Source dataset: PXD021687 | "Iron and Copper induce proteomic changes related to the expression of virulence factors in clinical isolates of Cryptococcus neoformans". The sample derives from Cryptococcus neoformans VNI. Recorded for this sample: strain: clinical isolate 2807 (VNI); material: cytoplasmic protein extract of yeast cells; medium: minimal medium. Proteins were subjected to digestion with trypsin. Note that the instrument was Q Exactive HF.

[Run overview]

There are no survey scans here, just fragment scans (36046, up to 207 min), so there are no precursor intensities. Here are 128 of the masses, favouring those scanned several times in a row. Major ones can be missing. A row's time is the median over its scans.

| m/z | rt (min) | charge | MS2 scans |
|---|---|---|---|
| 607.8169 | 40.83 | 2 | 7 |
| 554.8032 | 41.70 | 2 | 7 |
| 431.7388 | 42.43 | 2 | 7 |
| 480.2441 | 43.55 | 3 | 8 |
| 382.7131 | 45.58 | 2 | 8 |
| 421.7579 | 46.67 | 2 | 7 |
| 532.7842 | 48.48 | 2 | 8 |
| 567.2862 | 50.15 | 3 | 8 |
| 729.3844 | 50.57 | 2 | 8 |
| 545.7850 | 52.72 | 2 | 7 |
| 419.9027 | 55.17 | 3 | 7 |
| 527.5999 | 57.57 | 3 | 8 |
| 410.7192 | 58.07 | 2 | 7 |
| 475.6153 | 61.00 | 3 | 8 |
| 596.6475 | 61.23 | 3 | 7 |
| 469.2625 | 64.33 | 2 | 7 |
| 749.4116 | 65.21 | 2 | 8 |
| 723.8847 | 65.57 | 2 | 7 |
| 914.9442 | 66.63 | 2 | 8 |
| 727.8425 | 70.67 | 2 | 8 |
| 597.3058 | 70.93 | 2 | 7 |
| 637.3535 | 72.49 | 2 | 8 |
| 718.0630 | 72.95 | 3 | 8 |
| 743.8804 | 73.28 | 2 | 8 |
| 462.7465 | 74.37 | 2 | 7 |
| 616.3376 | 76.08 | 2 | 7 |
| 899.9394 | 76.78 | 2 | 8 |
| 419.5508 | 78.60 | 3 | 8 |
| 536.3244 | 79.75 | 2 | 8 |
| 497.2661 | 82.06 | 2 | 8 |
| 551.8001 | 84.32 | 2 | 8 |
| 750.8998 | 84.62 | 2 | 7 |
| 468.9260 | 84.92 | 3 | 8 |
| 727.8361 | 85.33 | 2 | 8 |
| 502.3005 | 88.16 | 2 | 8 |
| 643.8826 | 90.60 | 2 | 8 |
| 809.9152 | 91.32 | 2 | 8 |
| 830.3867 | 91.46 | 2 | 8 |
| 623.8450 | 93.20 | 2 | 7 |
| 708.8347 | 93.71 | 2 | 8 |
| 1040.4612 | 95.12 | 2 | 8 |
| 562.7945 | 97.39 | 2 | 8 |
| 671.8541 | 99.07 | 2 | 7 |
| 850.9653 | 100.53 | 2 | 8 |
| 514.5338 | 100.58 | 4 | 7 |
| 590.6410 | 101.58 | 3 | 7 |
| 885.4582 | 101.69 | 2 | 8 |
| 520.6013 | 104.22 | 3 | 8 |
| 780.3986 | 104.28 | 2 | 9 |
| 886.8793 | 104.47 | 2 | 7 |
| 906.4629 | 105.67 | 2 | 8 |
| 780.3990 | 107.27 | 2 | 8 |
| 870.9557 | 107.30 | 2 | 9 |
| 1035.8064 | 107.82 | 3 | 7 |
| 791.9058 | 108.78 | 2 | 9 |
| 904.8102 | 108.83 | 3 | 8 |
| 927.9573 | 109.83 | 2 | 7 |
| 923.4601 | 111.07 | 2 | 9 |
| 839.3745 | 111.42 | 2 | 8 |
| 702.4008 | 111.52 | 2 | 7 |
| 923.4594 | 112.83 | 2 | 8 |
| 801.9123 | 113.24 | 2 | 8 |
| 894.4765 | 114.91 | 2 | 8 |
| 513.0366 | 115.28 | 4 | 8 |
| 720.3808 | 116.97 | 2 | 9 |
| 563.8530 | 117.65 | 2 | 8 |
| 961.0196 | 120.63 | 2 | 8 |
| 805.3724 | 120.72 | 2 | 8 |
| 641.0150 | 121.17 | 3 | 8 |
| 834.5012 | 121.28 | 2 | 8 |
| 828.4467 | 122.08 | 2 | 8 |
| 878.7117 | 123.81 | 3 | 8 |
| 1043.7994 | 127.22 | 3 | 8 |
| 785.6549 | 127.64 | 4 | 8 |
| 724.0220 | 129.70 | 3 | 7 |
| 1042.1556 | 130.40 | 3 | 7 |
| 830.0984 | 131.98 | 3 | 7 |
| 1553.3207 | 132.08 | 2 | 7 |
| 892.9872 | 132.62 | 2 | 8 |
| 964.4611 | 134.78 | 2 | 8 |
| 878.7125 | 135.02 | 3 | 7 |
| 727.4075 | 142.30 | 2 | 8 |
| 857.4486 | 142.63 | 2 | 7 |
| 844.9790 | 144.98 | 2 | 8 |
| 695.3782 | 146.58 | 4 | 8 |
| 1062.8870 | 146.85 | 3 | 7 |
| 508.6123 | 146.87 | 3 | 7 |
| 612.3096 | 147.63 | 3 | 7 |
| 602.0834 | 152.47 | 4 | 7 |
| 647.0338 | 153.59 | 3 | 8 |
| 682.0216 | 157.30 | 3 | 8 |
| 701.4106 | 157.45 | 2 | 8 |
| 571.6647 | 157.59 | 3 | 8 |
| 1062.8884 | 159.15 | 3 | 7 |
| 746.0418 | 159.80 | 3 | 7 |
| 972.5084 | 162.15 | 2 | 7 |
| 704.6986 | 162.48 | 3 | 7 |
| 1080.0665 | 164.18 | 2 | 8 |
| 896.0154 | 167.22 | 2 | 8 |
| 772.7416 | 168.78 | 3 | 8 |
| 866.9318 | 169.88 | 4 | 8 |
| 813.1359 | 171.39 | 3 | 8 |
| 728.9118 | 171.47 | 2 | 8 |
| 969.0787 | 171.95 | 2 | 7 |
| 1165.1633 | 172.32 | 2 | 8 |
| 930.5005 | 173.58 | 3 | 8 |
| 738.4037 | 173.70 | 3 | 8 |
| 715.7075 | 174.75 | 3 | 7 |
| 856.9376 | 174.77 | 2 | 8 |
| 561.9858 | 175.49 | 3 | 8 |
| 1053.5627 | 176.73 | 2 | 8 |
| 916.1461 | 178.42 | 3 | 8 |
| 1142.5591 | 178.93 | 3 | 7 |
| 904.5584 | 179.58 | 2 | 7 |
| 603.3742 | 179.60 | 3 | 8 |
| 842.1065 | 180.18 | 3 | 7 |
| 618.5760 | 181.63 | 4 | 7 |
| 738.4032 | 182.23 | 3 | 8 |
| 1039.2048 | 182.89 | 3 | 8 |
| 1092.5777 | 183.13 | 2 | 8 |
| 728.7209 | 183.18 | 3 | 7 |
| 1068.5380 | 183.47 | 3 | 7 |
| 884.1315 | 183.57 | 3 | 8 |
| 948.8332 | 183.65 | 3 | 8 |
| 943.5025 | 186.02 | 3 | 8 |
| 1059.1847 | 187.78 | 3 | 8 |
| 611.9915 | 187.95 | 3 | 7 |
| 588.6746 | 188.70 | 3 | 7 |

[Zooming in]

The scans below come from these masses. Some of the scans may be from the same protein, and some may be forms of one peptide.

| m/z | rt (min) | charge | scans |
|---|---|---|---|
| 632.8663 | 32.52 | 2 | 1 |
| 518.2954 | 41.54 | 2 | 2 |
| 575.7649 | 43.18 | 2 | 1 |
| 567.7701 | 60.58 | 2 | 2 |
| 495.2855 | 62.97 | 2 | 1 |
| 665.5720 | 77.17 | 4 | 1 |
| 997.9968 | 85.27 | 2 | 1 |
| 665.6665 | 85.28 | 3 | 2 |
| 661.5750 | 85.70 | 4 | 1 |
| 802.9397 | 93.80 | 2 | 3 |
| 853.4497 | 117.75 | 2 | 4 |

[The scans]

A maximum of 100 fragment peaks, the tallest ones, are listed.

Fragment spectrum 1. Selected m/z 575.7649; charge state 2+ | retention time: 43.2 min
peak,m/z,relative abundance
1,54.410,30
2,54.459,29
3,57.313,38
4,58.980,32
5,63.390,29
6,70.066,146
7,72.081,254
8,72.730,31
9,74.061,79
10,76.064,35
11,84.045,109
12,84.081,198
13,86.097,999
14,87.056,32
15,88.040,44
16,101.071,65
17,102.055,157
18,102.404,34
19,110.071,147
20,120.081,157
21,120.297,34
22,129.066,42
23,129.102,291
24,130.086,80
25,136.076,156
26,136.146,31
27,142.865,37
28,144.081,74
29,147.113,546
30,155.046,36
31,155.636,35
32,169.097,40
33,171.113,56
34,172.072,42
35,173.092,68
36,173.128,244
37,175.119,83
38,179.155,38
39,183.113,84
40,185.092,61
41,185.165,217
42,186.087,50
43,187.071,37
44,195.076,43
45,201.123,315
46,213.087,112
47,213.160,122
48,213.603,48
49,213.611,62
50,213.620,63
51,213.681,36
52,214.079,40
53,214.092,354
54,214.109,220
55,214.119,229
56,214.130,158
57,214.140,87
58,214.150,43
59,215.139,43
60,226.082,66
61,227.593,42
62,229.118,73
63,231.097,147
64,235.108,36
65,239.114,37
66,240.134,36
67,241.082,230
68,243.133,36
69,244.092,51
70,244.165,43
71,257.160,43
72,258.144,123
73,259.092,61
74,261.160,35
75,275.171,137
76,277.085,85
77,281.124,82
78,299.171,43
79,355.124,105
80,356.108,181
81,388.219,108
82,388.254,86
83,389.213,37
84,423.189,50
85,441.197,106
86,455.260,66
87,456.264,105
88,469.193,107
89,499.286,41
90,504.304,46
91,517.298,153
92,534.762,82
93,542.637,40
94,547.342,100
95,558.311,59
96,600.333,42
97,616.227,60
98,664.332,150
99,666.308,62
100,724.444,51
Possible peptides:
1. EEDLM[+15.9949]ELQK (0.90)
Ion assignments:
147.11,y1
275.17,y2
388.25,y3
517.30,y4
664.33,y5
389.21,y6++
259.09,b2
129.10,y1-H2O
130.09,y1-NH3
257.16,y2-H2O
258.14,y2-NH3
499.29,y4-H2O
600.33,y5-CH4SO
241.08,b2-H2O
356.11,b3-H2O
469.19,b4-H2O
616.23,b5-H2O
102.06,a1
231.10,a2
84.05,imm E-H2O
84.08,imm K-NH3
86.10,imm L/I
88.04,imm D
101.07,imm Q

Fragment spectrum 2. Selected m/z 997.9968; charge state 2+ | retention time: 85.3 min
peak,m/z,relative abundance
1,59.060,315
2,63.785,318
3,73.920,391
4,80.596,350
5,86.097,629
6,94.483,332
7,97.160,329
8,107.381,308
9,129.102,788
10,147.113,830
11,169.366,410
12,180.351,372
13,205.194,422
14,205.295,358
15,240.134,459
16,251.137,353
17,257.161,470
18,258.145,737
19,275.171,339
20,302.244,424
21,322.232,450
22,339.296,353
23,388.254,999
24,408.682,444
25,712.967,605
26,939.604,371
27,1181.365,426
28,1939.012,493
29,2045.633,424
Against scan 1, the neutral mass is about 844.46 Da heavier. The peaks in common include scan 1's y1, y2 and y3.
Possible peptides:
1. SIGVSNFREEDLMELQK (0.90)
Ion assignments:
147.11,y1
275.17,y2
388.25,y3
258.15,b3
129.10,y1-H2O
257.16,y2-H2O
240.13,b3-H2O
86.10,imm L/I

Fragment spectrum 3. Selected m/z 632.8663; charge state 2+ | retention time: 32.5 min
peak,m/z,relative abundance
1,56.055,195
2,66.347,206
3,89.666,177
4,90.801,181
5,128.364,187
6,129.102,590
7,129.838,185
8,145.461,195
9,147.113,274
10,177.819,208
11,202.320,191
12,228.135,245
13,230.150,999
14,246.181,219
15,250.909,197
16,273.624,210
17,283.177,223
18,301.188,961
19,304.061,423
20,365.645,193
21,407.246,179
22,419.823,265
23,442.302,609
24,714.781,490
Possible peptides:
1. TKAPGGPVDPVVK (0.90)
Ion assignments:
147.11,y1
246.18,y2
442.30,y4
230.15,b2
301.19,b3
129.10,y1-H2O
283.18,b3-H2O

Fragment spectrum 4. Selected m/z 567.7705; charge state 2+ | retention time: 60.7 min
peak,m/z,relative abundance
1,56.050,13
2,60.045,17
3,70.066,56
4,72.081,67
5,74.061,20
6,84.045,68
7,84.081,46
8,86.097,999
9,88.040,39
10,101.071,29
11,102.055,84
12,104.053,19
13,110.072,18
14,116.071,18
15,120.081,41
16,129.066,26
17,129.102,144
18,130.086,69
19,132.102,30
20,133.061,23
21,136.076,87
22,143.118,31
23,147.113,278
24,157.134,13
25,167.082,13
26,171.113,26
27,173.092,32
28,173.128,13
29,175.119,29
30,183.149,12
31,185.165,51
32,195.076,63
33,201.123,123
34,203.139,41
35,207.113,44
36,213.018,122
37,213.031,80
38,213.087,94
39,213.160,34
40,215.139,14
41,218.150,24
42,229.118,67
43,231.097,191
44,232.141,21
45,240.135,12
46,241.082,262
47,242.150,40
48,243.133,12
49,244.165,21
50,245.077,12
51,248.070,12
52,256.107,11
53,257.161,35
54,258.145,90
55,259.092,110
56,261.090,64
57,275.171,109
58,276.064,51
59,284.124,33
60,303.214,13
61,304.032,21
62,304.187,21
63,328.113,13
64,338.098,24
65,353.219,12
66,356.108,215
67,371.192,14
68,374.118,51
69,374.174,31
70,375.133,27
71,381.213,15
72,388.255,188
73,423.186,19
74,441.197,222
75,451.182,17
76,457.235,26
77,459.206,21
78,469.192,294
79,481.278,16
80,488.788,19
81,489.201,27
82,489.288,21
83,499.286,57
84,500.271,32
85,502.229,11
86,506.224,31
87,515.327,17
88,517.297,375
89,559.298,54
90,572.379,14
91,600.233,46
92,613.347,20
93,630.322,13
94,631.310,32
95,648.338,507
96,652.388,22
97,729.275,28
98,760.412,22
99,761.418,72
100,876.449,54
Relative to scan 1, this peptide measures about 15.99 Da lighter. The peaks in common include that scan's b2, y1, y2, y3 and y4. Shifted by that mass, divided by the ion's charge: scan 1's y5 to 648.34, y6++ to 381.21.
Possible peptides:
1. EEDLMELQK (0.99)
Ion assignments:
147.11,y1
275.17,y2
388.26,y3
517.30,y4
648.34,y5
761.42,y6
381.21,y6++
876.45,y7
259.09,b2
374.12,b3
129.10,y1-H2O
130.09,y1-NH3
257.16,y2-H2O
258.15,y2-NH3
499.29,y4-H2O
500.27,y4-NH3
630.32,y5-H2O
631.31,y5-NH3
241.08,b2-H2O
356.11,b3-H2O
469.19,b4-H2O
600.23,b5-H2O
729.28,b6-H2O
102.06,a1
231.10,a2
201.12,internal-DL-CO
215.14,internal-EL-CO
229.12,internal-DL
242.15,internal-LQ
243.13,internal-EL
245.08,internal-ED
261.09,internal-ME
371.19,internal-ELQ
374.17,internal-LME
489.20,internal-EDLM
502.23,internal-MELQ
84.05,imm E-H2O
84.08,imm K-NH3
86.10,imm L/I
88.04,imm D
101.07,imm Q
104.05,imm M

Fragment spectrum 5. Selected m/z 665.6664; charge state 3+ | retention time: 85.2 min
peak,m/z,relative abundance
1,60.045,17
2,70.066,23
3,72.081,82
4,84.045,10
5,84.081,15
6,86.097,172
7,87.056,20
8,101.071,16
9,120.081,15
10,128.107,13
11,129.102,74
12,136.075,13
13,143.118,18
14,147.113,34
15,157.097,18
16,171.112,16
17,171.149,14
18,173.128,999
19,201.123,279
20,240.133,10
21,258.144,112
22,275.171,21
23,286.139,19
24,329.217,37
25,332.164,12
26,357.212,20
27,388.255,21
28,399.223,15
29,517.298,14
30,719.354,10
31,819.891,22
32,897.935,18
The same neutral mass as scan 2, at another charge and at about the same time. Shared peaks include that scan's b3, y1, y2 and y3.
Possible peptides:
1. SIGVSNFREEDLMELQK (0.99)
Ion assignments:
147.11,y1
275.17,y2
388.26,y3
517.30,y4
719.35,y11++
819.89,y13++
897.94,y15++
201.12,b2
258.14,b3
357.21,b4
129.10,y1-H2O
240.13,b3-H2O
60.05,a1
173.13,a2
329.22,a4
143.12,internal-IG-CO
157.10,internal-GV
171.11,internal-IG
72.08,imm V
84.05,imm E-H2O
84.08,imm K-NH3
86.10,imm L/I
87.06,imm N
101.07,imm Q
120.08,imm F

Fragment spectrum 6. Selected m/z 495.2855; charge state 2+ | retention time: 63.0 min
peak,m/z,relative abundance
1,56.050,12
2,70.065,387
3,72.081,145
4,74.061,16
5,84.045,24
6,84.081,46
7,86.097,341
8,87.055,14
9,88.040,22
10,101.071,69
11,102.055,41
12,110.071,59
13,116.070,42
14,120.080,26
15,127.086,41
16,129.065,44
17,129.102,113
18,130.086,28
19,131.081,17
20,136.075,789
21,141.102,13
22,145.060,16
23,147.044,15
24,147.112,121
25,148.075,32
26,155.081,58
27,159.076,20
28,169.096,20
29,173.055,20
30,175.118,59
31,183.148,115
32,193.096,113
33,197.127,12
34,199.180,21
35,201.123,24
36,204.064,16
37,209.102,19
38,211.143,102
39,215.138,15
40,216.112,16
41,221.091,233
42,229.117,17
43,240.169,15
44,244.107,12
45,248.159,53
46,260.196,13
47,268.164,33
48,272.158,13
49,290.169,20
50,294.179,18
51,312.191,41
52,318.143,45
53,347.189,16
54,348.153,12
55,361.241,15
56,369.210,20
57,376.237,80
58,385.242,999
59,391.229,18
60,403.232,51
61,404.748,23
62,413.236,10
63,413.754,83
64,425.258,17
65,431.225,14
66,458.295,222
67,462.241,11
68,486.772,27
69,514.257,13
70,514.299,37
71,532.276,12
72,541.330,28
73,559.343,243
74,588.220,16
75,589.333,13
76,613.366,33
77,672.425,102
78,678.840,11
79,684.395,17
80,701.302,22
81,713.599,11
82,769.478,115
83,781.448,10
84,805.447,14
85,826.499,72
Possible peptides:
1. YGPLTPLTK (0.99)
Ion assignments:
147.11,y1
248.16,y2
361.24,y3
458.30,y4
559.34,y5
672.43,y6
769.48,y7
385.24,y7++
826.50,y8
413.75,y8++
221.09,b2
318.14,b3
431.23,b4
532.28,b5
129.10,y1-H2O
130.09,y1-NH3
541.33,y5-H2O
376.24,y7-H2O++
404.75,y8-H2O++
193.10,a2
403.23,a4
486.77,parent-NH3++
127.09,internal-GP-CO
155.08,internal-GP
183.15,internal-PL-CO
197.13,internal-LT-H2O
211.14,internal-PL
215.14,internal-LT
268.16,internal-GPL
294.18,internal-PLT-H2O
312.19,internal-PLT
369.21,internal-GPLT
413.24,internal-TPLT
70.07,imm P
74.06,imm T
84.08,imm K-NH3
86.10,imm L/I
136.08,imm Y

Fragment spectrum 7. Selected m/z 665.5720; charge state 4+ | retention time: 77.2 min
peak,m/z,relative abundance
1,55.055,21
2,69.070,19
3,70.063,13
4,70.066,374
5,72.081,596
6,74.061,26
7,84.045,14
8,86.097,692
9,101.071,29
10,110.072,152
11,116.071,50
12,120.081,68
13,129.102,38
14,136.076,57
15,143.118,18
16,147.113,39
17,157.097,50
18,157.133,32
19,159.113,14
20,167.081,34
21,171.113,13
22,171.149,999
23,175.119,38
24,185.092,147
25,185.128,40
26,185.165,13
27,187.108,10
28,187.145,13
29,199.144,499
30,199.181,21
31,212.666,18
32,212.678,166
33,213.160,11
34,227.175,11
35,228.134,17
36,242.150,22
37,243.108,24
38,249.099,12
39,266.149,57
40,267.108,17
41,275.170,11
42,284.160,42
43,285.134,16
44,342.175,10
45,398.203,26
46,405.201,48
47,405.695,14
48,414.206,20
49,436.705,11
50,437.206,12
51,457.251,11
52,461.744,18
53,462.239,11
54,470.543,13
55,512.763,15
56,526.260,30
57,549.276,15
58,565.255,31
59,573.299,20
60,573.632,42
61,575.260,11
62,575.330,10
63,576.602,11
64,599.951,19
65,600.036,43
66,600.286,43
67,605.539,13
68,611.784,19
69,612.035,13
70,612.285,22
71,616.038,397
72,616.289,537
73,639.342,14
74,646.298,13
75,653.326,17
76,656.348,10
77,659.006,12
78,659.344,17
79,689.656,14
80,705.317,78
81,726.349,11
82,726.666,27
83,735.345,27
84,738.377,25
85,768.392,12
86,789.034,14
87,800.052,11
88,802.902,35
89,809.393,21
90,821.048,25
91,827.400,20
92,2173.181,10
Possible peptides:
1. VVPSVNQIEFHPYNYHADNM[+15.9949]LR (0.90)
Ion assignments:
175.12,y1
549.28,y4
735.35,y6
436.71,y7++
575.26,y9++
705.32,y11++
470.54,y11+++
565.26,y13+++
726.67,y17+++
821.05,y20+++
616.04,y20++++
199.14,b2
646.30,y5-H2O
171.15,a2
157.10,internal-PS-CO
159.11,internal-SV-CO
167.08,internal-PS-H2O
185.09,internal-PS
187.11,internal-SV
242.15,internal-QI
243.11,internal-NQ
266.15,internal-VPS-H2O
284.16,internal-VPS
285.13,internal-FH
342.18,internal-VNQ
398.20,internal-PSVN
526.26,internal-PSVNQ
639.34,internal-PSVNQI
70.07,imm P
72.08,imm V
84.05,imm E-H2O
86.10,imm L/I
101.07,imm Q
110.07,imm H
120.08,imm F
136.08,imm Y
437.21,y7++ M+1
616.29,y20++++ M+1

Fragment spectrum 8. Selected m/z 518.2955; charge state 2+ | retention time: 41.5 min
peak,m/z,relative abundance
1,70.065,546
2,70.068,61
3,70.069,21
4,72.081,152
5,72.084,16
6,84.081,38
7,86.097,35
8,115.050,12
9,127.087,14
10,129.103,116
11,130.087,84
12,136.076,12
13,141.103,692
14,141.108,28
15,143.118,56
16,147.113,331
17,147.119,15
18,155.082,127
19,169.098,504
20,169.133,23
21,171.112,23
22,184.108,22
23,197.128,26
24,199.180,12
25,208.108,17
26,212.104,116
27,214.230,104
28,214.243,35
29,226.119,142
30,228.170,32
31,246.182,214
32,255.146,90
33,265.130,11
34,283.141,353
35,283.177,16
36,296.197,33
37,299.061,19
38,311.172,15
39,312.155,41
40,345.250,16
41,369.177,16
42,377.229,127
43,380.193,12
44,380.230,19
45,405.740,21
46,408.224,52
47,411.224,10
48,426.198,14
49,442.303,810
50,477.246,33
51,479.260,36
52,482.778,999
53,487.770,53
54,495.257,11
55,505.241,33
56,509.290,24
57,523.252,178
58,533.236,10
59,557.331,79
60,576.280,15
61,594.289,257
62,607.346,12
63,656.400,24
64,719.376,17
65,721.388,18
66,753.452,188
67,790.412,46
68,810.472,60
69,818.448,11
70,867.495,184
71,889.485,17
Compared with scan 3, the neutral mass is about 229.14 Da lighter. Shared peaks include scan 3's y1, y2 and y4.
Possible peptides:
1. APGGPVDPVVK (0.99)
Ion assignments:
147.11,y1
246.18,y2
345.25,y3
442.30,y4
557.33,y5
656.40,y6
753.45,y7
377.23,y7++
810.47,y8
405.74,y8++
867.50,y9
482.78,y10++
169.10,b2
226.12,b3
283.14,b4
380.19,b5
479.26,b6
594.29,b7
790.41,b9
889.49,b10
129.10,y1-H2O
130.09,y1-NH3
228.17,y2-H2O
208.11,b3-H2O
265.13,b4-H2O
576.28,b7-H2O
141.10,a2
255.15,a4
509.29,parent-H2O++
115.05,internal-GG
127.09,internal-PG-CO
155.08,internal-PG
169.13,internal-PV-CO
197.13,internal-PV
212.10,internal-PGG
296.20,internal-PVV
311.17,internal-GGPV
312.16,internal-PVD
369.18,internal-GPVD
408.22,internal-PGGPV
411.22,internal-VDPV
523.25,internal-PGGPVD
607.35,internal-PVDPVV
70.07,imm P
72.08,imm V
84.08,imm K-NH3

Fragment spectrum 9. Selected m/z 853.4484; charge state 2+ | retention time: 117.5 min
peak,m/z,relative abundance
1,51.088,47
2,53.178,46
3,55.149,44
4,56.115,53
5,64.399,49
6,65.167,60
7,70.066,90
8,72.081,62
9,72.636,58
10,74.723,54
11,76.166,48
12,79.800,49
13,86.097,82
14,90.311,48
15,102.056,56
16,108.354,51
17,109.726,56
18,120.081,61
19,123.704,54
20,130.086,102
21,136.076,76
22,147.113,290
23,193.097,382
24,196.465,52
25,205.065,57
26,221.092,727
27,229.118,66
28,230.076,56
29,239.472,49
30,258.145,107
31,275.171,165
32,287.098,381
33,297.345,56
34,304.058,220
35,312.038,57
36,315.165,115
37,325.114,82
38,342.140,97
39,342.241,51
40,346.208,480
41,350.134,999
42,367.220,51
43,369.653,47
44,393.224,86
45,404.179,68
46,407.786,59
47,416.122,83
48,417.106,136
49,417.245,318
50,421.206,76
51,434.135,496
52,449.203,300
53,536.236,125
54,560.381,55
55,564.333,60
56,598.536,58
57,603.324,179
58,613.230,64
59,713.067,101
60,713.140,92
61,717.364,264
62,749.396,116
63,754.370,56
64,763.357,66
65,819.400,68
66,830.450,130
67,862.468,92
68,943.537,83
Possible peptides:
1. GYEVSQVLLNWAAQK (0.99)
Ion assignments:
147.11,y1
275.17,y2
346.21,y3
417.25,y4
603.32,y5
717.36,y6
830.45,y7
943.54,y8
221.09,b2
350.13,b3
449.20,b4
536.24,b5
763.36,b7
130.09,y1-NH3
258.15,y2-NH3
193.10,a2
421.21,a4
229.12,internal-EV
315.17,internal-VSQ
72.08,imm V
86.10,imm L/I
102.06,imm E
136.08,imm Y

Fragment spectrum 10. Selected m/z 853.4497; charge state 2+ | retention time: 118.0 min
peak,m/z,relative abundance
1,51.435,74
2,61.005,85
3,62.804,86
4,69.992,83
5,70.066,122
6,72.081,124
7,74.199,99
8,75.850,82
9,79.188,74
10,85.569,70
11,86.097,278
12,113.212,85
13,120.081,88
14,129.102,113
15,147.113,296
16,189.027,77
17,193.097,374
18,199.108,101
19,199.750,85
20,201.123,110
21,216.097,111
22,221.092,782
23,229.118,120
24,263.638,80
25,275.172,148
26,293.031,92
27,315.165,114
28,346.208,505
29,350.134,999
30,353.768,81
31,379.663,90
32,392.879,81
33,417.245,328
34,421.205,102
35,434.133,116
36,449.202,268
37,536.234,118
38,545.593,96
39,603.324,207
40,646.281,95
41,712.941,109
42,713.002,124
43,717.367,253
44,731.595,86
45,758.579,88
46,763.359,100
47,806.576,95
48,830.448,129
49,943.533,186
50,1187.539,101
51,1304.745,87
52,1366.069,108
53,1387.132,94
Same precursor as scan 9. Shared peaks include scan 9's y1, y2, y3, y4, y5, y6, y7 and y8.
Possible peptides:
1. GYEVSQVLLNWAAQK (0.99)
Ion assignments:
147.11,y1
275.17,y2
346.21,y3
417.25,y4
603.32,y5
717.37,y6
830.45,y7
943.53,y8
221.09,b2
350.13,b3
449.20,b4
536.23,b5
763.36,b7
129.10,y1-H2O
646.28,b6-H2O
193.10,a2
421.21,a4
201.12,internal-EV-CO
216.10,internal-SQ
229.12,internal-EV
315.17,internal-VSQ
72.08,imm V
86.10,imm L/I

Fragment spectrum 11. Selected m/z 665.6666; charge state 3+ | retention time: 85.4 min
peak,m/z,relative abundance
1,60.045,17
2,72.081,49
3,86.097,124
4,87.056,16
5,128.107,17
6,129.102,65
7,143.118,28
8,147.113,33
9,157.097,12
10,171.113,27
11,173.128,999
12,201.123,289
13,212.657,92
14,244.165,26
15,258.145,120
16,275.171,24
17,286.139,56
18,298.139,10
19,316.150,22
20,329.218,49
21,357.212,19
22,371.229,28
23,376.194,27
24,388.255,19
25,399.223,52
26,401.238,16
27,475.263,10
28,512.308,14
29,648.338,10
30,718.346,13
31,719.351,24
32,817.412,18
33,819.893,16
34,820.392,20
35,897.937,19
Same precursor as scan 5 and at about the same time. The peaks in common include that scan's b3, b4, y1, y2, y3, y11++, y13++ and y15++.
Possible peptides:
1. SIGVSNFREEDLMELQK (0.99)
Ion assignments:
147.11,y1
275.17,y2
388.26,y3
648.34,y5
719.35,y11++
819.89,y13++
897.94,y15++
201.12,b2
258.15,b3
357.21,b4
129.10,y1-H2O
371.23,y3-NH3
60.05,a1
173.13,a2
329.22,a4
143.12,internal-IG-CO
157.10,internal-GV
171.11,internal-IG
72.08,imm V
86.10,imm L/I
87.06,imm N
820.39,y13++ M+1

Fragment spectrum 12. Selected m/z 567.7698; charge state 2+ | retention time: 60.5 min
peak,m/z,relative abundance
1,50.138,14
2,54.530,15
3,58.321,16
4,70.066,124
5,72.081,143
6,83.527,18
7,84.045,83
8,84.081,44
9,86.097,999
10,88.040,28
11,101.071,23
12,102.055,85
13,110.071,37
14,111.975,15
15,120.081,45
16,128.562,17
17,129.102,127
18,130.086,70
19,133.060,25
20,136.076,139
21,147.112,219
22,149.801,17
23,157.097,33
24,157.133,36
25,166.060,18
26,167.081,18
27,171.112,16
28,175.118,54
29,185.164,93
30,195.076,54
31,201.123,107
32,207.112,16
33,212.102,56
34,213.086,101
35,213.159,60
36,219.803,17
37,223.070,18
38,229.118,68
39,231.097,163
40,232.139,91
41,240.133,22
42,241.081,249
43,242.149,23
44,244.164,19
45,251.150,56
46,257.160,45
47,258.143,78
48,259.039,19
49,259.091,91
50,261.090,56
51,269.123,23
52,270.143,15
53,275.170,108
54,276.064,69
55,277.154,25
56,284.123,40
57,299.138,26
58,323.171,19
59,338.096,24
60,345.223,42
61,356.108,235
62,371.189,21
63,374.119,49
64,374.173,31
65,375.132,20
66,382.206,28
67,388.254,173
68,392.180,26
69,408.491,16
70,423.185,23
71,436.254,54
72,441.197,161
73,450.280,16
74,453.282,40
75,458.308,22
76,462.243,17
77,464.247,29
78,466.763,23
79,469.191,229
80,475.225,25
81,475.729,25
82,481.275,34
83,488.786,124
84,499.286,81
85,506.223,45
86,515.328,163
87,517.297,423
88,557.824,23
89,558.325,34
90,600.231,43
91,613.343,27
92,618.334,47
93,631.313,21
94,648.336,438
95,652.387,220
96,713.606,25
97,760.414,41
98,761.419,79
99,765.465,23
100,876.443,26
Same precursor as scan 4 and at about the same time. Recurring here: scan 4's b3, y1, y2, y3, y4, y5, y6 and y7.
Possible peptides:
1. EEDLMELQK (0.99)
Ion assignments:
147.11,y1
275.17,y2
388.25,y3
517.30,y4
648.34,y5
761.42,y6
876.44,y7
259.09,b2
374.12,b3
129.10,y1-H2O
130.09,y1-NH3
257.16,y2-H2O
258.14,y2-NH3
499.29,y4-H2O
631.31,y5-NH3
241.08,b2-H2O
356.11,b3-H2O
469.19,b4-H2O
600.23,b5-H2O
102.06,a1
231.10,a2
201.12,internal-DL-CO
229.12,internal-DL
242.15,internal-LQ
261.09,internal-ME
371.19,internal-ELQ
374.17,internal-LME
84.05,imm E-H2O
84.08,imm K-NH3
86.10,imm L/I
88.04,imm D
101.07,imm Q
Likely also present: VGPNLHGLIGR, charge 2, m/z 566.83; its peaks: b2 157.10, y1 175.12, y2 232.14, y3 345.22, y4 458.31, b5 481.28, y5 515.33, b6 618.33, y6 652.39

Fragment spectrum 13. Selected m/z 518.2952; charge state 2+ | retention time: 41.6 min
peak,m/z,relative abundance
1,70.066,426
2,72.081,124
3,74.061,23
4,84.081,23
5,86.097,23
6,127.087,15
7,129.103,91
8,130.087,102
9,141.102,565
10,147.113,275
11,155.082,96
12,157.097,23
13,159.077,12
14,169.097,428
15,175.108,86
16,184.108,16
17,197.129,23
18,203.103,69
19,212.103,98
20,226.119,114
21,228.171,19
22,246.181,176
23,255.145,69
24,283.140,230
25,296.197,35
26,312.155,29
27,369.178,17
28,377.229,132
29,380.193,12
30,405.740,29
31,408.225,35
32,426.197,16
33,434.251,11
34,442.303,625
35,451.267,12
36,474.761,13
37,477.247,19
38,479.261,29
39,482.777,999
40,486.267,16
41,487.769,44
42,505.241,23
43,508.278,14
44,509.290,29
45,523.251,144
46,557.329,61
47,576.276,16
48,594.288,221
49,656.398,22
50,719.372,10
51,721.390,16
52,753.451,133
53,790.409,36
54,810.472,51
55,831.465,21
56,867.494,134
Same precursor as scan 8 and at about the same time. The peaks in common include scan 8's y5, y6, y7, y7++, y8, y8++, y9 and y10++.
Possible peptides:
1. APGGPVDPVVK (0.99)
Ion assignments:
147.11,y1
246.18,y2
442.30,y4
557.33,y5
656.40,y6
753.45,y7
377.23,y7++
810.47,y8
405.74,y8++
867.49,y9
434.25,y9++
482.78,y10++
169.10,b2
226.12,b3
283.14,b4
380.19,b5
479.26,b6
594.29,b7
790.41,b9
129.10,y1-H2O
130.09,y1-NH3
228.17,y2-H2O
576.28,b7-H2O
141.10,a2
255.15,a4
451.27,a6
509.29,parent-H2O++
127.09,internal-PG-CO
155.08,internal-PG
197.13,internal-PV
212.10,internal-PGG
296.20,internal-PVV
312.16,internal-PVD
369.18,internal-GPVD
408.23,internal-PGGPV
508.28,internal-PVDPV
523.25,internal-PGGPVD
70.07,imm P
72.08,imm V
84.08,imm K-NH3

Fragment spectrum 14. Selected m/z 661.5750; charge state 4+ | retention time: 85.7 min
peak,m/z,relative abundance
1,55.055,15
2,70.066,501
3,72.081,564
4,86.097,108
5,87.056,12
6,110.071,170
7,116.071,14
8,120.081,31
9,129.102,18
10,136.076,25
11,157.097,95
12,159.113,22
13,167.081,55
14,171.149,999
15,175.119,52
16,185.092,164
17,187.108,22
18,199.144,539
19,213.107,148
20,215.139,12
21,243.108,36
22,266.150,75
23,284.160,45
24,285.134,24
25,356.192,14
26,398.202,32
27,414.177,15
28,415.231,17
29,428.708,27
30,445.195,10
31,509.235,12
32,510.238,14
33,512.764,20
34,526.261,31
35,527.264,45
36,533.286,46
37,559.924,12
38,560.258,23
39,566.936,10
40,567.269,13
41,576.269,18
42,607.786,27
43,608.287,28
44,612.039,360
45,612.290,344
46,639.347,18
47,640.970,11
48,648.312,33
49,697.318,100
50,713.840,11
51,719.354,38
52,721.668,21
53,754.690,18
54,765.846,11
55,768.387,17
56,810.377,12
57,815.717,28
Relative to scan 7, this peptide measures about 15.99 Da lighter. The peaks in common include scan 7's b2 and y1. Shifted by that mass, divided by the ion's charge: that scan's y4 to 533.29, y6 to 719.35, y7++ to 428.71, y11++ to 697.32, y13+++ to 559.92.
Possible peptides:
1. VVPSVNQIEFHPYNYHADNMLR (0.99)
Ion assignments:
175.12,y1
533.29,y4
648.31,y5
719.35,y6
428.71,y7++
510.24,y8++
697.32,y11++
765.85,y12++
559.92,y13+++
815.72,y20+++
612.04,y20++++
199.14,b2
171.15,a2
157.10,internal-PS-CO
159.11,internal-SV-CO
167.08,internal-PS-H2O
185.09,internal-PS
187.11,internal-SV
243.11,internal-NQ
266.15,internal-VPS-H2O
284.16,internal-VPS
285.13,internal-FH
356.19,internal-NQI
398.20,internal-PSVN
414.18,internal-EFH
526.26,internal-PSVNQ
527.26,internal-IEFH
639.35,internal-PSVNQI
70.07,imm P
72.08,imm V
86.10,imm L/I
87.06,imm N
110.07,imm H
120.08,imm F
136.08,imm Y
560.26,y13+++ M+1
612.29,y20++++ M+1

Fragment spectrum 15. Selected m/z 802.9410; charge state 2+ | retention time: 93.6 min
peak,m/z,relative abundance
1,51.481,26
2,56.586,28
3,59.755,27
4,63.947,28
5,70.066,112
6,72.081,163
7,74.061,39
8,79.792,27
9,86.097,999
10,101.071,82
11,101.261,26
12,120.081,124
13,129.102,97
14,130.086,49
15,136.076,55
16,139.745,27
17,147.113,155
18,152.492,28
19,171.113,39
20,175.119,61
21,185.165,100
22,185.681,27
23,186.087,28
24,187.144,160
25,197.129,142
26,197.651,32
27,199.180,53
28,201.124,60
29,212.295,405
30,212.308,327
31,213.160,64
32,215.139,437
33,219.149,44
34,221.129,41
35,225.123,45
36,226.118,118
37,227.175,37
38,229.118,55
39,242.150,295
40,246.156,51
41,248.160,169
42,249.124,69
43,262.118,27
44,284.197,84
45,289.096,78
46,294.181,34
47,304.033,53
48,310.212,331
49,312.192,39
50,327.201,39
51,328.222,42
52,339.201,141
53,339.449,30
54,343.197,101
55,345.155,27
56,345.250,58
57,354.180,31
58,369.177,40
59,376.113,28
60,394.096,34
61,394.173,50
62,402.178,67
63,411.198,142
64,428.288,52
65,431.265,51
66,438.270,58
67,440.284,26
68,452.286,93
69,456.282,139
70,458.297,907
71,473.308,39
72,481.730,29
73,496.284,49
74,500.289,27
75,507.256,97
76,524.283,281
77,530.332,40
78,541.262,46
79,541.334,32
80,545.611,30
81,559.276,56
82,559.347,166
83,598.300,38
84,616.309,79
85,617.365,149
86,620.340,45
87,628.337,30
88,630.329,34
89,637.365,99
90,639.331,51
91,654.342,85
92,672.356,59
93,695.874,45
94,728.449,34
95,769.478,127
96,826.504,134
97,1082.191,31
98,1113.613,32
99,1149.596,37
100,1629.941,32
Compared with scan 6, the neutral mass is about 615.31 Da heavier. Shared peaks include that scan's y1, y2, y4, y5, y7 and y8.
Possible peptides:
1. ITIQC[+57.0215]YGPLTPLTK (0.99)
Ion assignments:
147.11,y1
248.16,y2
458.30,y4
559.35,y5
769.48,y7
826.50,y8
1149.60,y10
639.33,y11++
695.87,y12++
215.14,b2
328.22,b3
456.28,b4
616.31,b5
129.10,y1-H2O
130.09,y1-NH3
440.28,y4-H2O
541.33,y5-H2O
630.33,y11-H2O++
197.13,b2-H2O
310.21,b3-H2O
438.27,b4-H2O
598.30,b5-H2O
187.14,a2
428.29,a4
242.15,internal-IQ
289.10,internal-QC[+57.0215]
294.18,internal-PLT-H2O
312.19,internal-PLT
343.20,internal-TIQ
402.18,internal-IQC[+57.0215]
70.07,imm P
74.06,imm T
86.10,imm L/I
101.07,imm Q
136.08,imm Y

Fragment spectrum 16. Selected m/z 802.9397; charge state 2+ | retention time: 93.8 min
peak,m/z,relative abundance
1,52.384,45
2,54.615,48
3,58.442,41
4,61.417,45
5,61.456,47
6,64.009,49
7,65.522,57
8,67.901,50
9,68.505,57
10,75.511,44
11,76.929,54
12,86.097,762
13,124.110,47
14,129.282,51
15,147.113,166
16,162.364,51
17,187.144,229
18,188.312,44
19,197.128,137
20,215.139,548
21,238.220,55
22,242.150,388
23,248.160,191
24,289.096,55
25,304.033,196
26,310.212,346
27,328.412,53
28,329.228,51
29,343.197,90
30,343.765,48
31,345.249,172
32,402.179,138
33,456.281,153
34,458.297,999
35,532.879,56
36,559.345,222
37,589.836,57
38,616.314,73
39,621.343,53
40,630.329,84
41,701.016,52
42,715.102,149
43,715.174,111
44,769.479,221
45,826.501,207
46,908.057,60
The same precursor as scan 15 and at about the same time. Recurring here: that scan's b4, b5, y1, y2, y4, y5, y7 and y8.
Possible peptides:
1. ITIQC[+57.0215]YGPLTPLTK (0.99)
Ion assignments:
147.11,y1
248.16,y2
458.30,y4
559.35,y5
769.48,y7
826.50,y8
215.14,b2
456.28,b4
616.31,b5
630.33,y11-H2O++
197.13,b2-H2O
310.21,b3-H2O
187.14,a2
242.15,internal-IQ
289.10,internal-QC[+57.0215]
343.20,internal-TIQ
402.18,internal-IQC[+57.0215]
86.10,imm L/I

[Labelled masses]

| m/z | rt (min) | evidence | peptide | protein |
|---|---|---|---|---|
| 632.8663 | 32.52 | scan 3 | TKAPGGPVDPVVK | Aldose reductase (J9VWX4) |
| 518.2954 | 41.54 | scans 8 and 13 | APGGPVDPVVK | Aldose reductase (J9VWX4) |
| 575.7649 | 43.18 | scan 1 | EEDLM[+15.9949]ELQK | Aldose reductase (J9VWX4) |
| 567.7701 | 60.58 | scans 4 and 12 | EEDLMELQK | Aldose reductase (J9VWX4) |
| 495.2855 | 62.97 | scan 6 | YGPLTPLTK | Aldose reductase (J9VWX4) |
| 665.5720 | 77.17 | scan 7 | VVPSVNQIEFHPYNYHADNM[+15.9949]LR | Aldose reductase (J9VWX4) |
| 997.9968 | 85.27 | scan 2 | SIGVSNFREEDLMELQK | Aldose reductase (J9VWX4) |
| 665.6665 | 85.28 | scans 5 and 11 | SIGVSNFREEDLMELQK | Aldose reductase (J9VWX4) |
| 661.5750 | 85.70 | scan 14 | VVPSVNQIEFHPYNYHADNMLR | Aldose reductase (J9VWX4) |
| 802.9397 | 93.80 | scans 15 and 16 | ITIQC[+57.0215]YGPLTPLTK | Aldose reductase (J9VWX4) |
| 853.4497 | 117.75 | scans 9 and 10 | GYEVSQVLLNWAAQK | Aldose reductase (J9VWX4) |

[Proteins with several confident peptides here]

- Scans 1, 2, 3, 4, 5, 6, 7, 8, 9, 10, 11, 12, 13, 14, 15 and 16: 8 peptides of Aldose reductase (CNAG_05521, J9VWX4). These scans cover residues 141-157, 161-182, 192-216 and 223-237 of its 295 residues.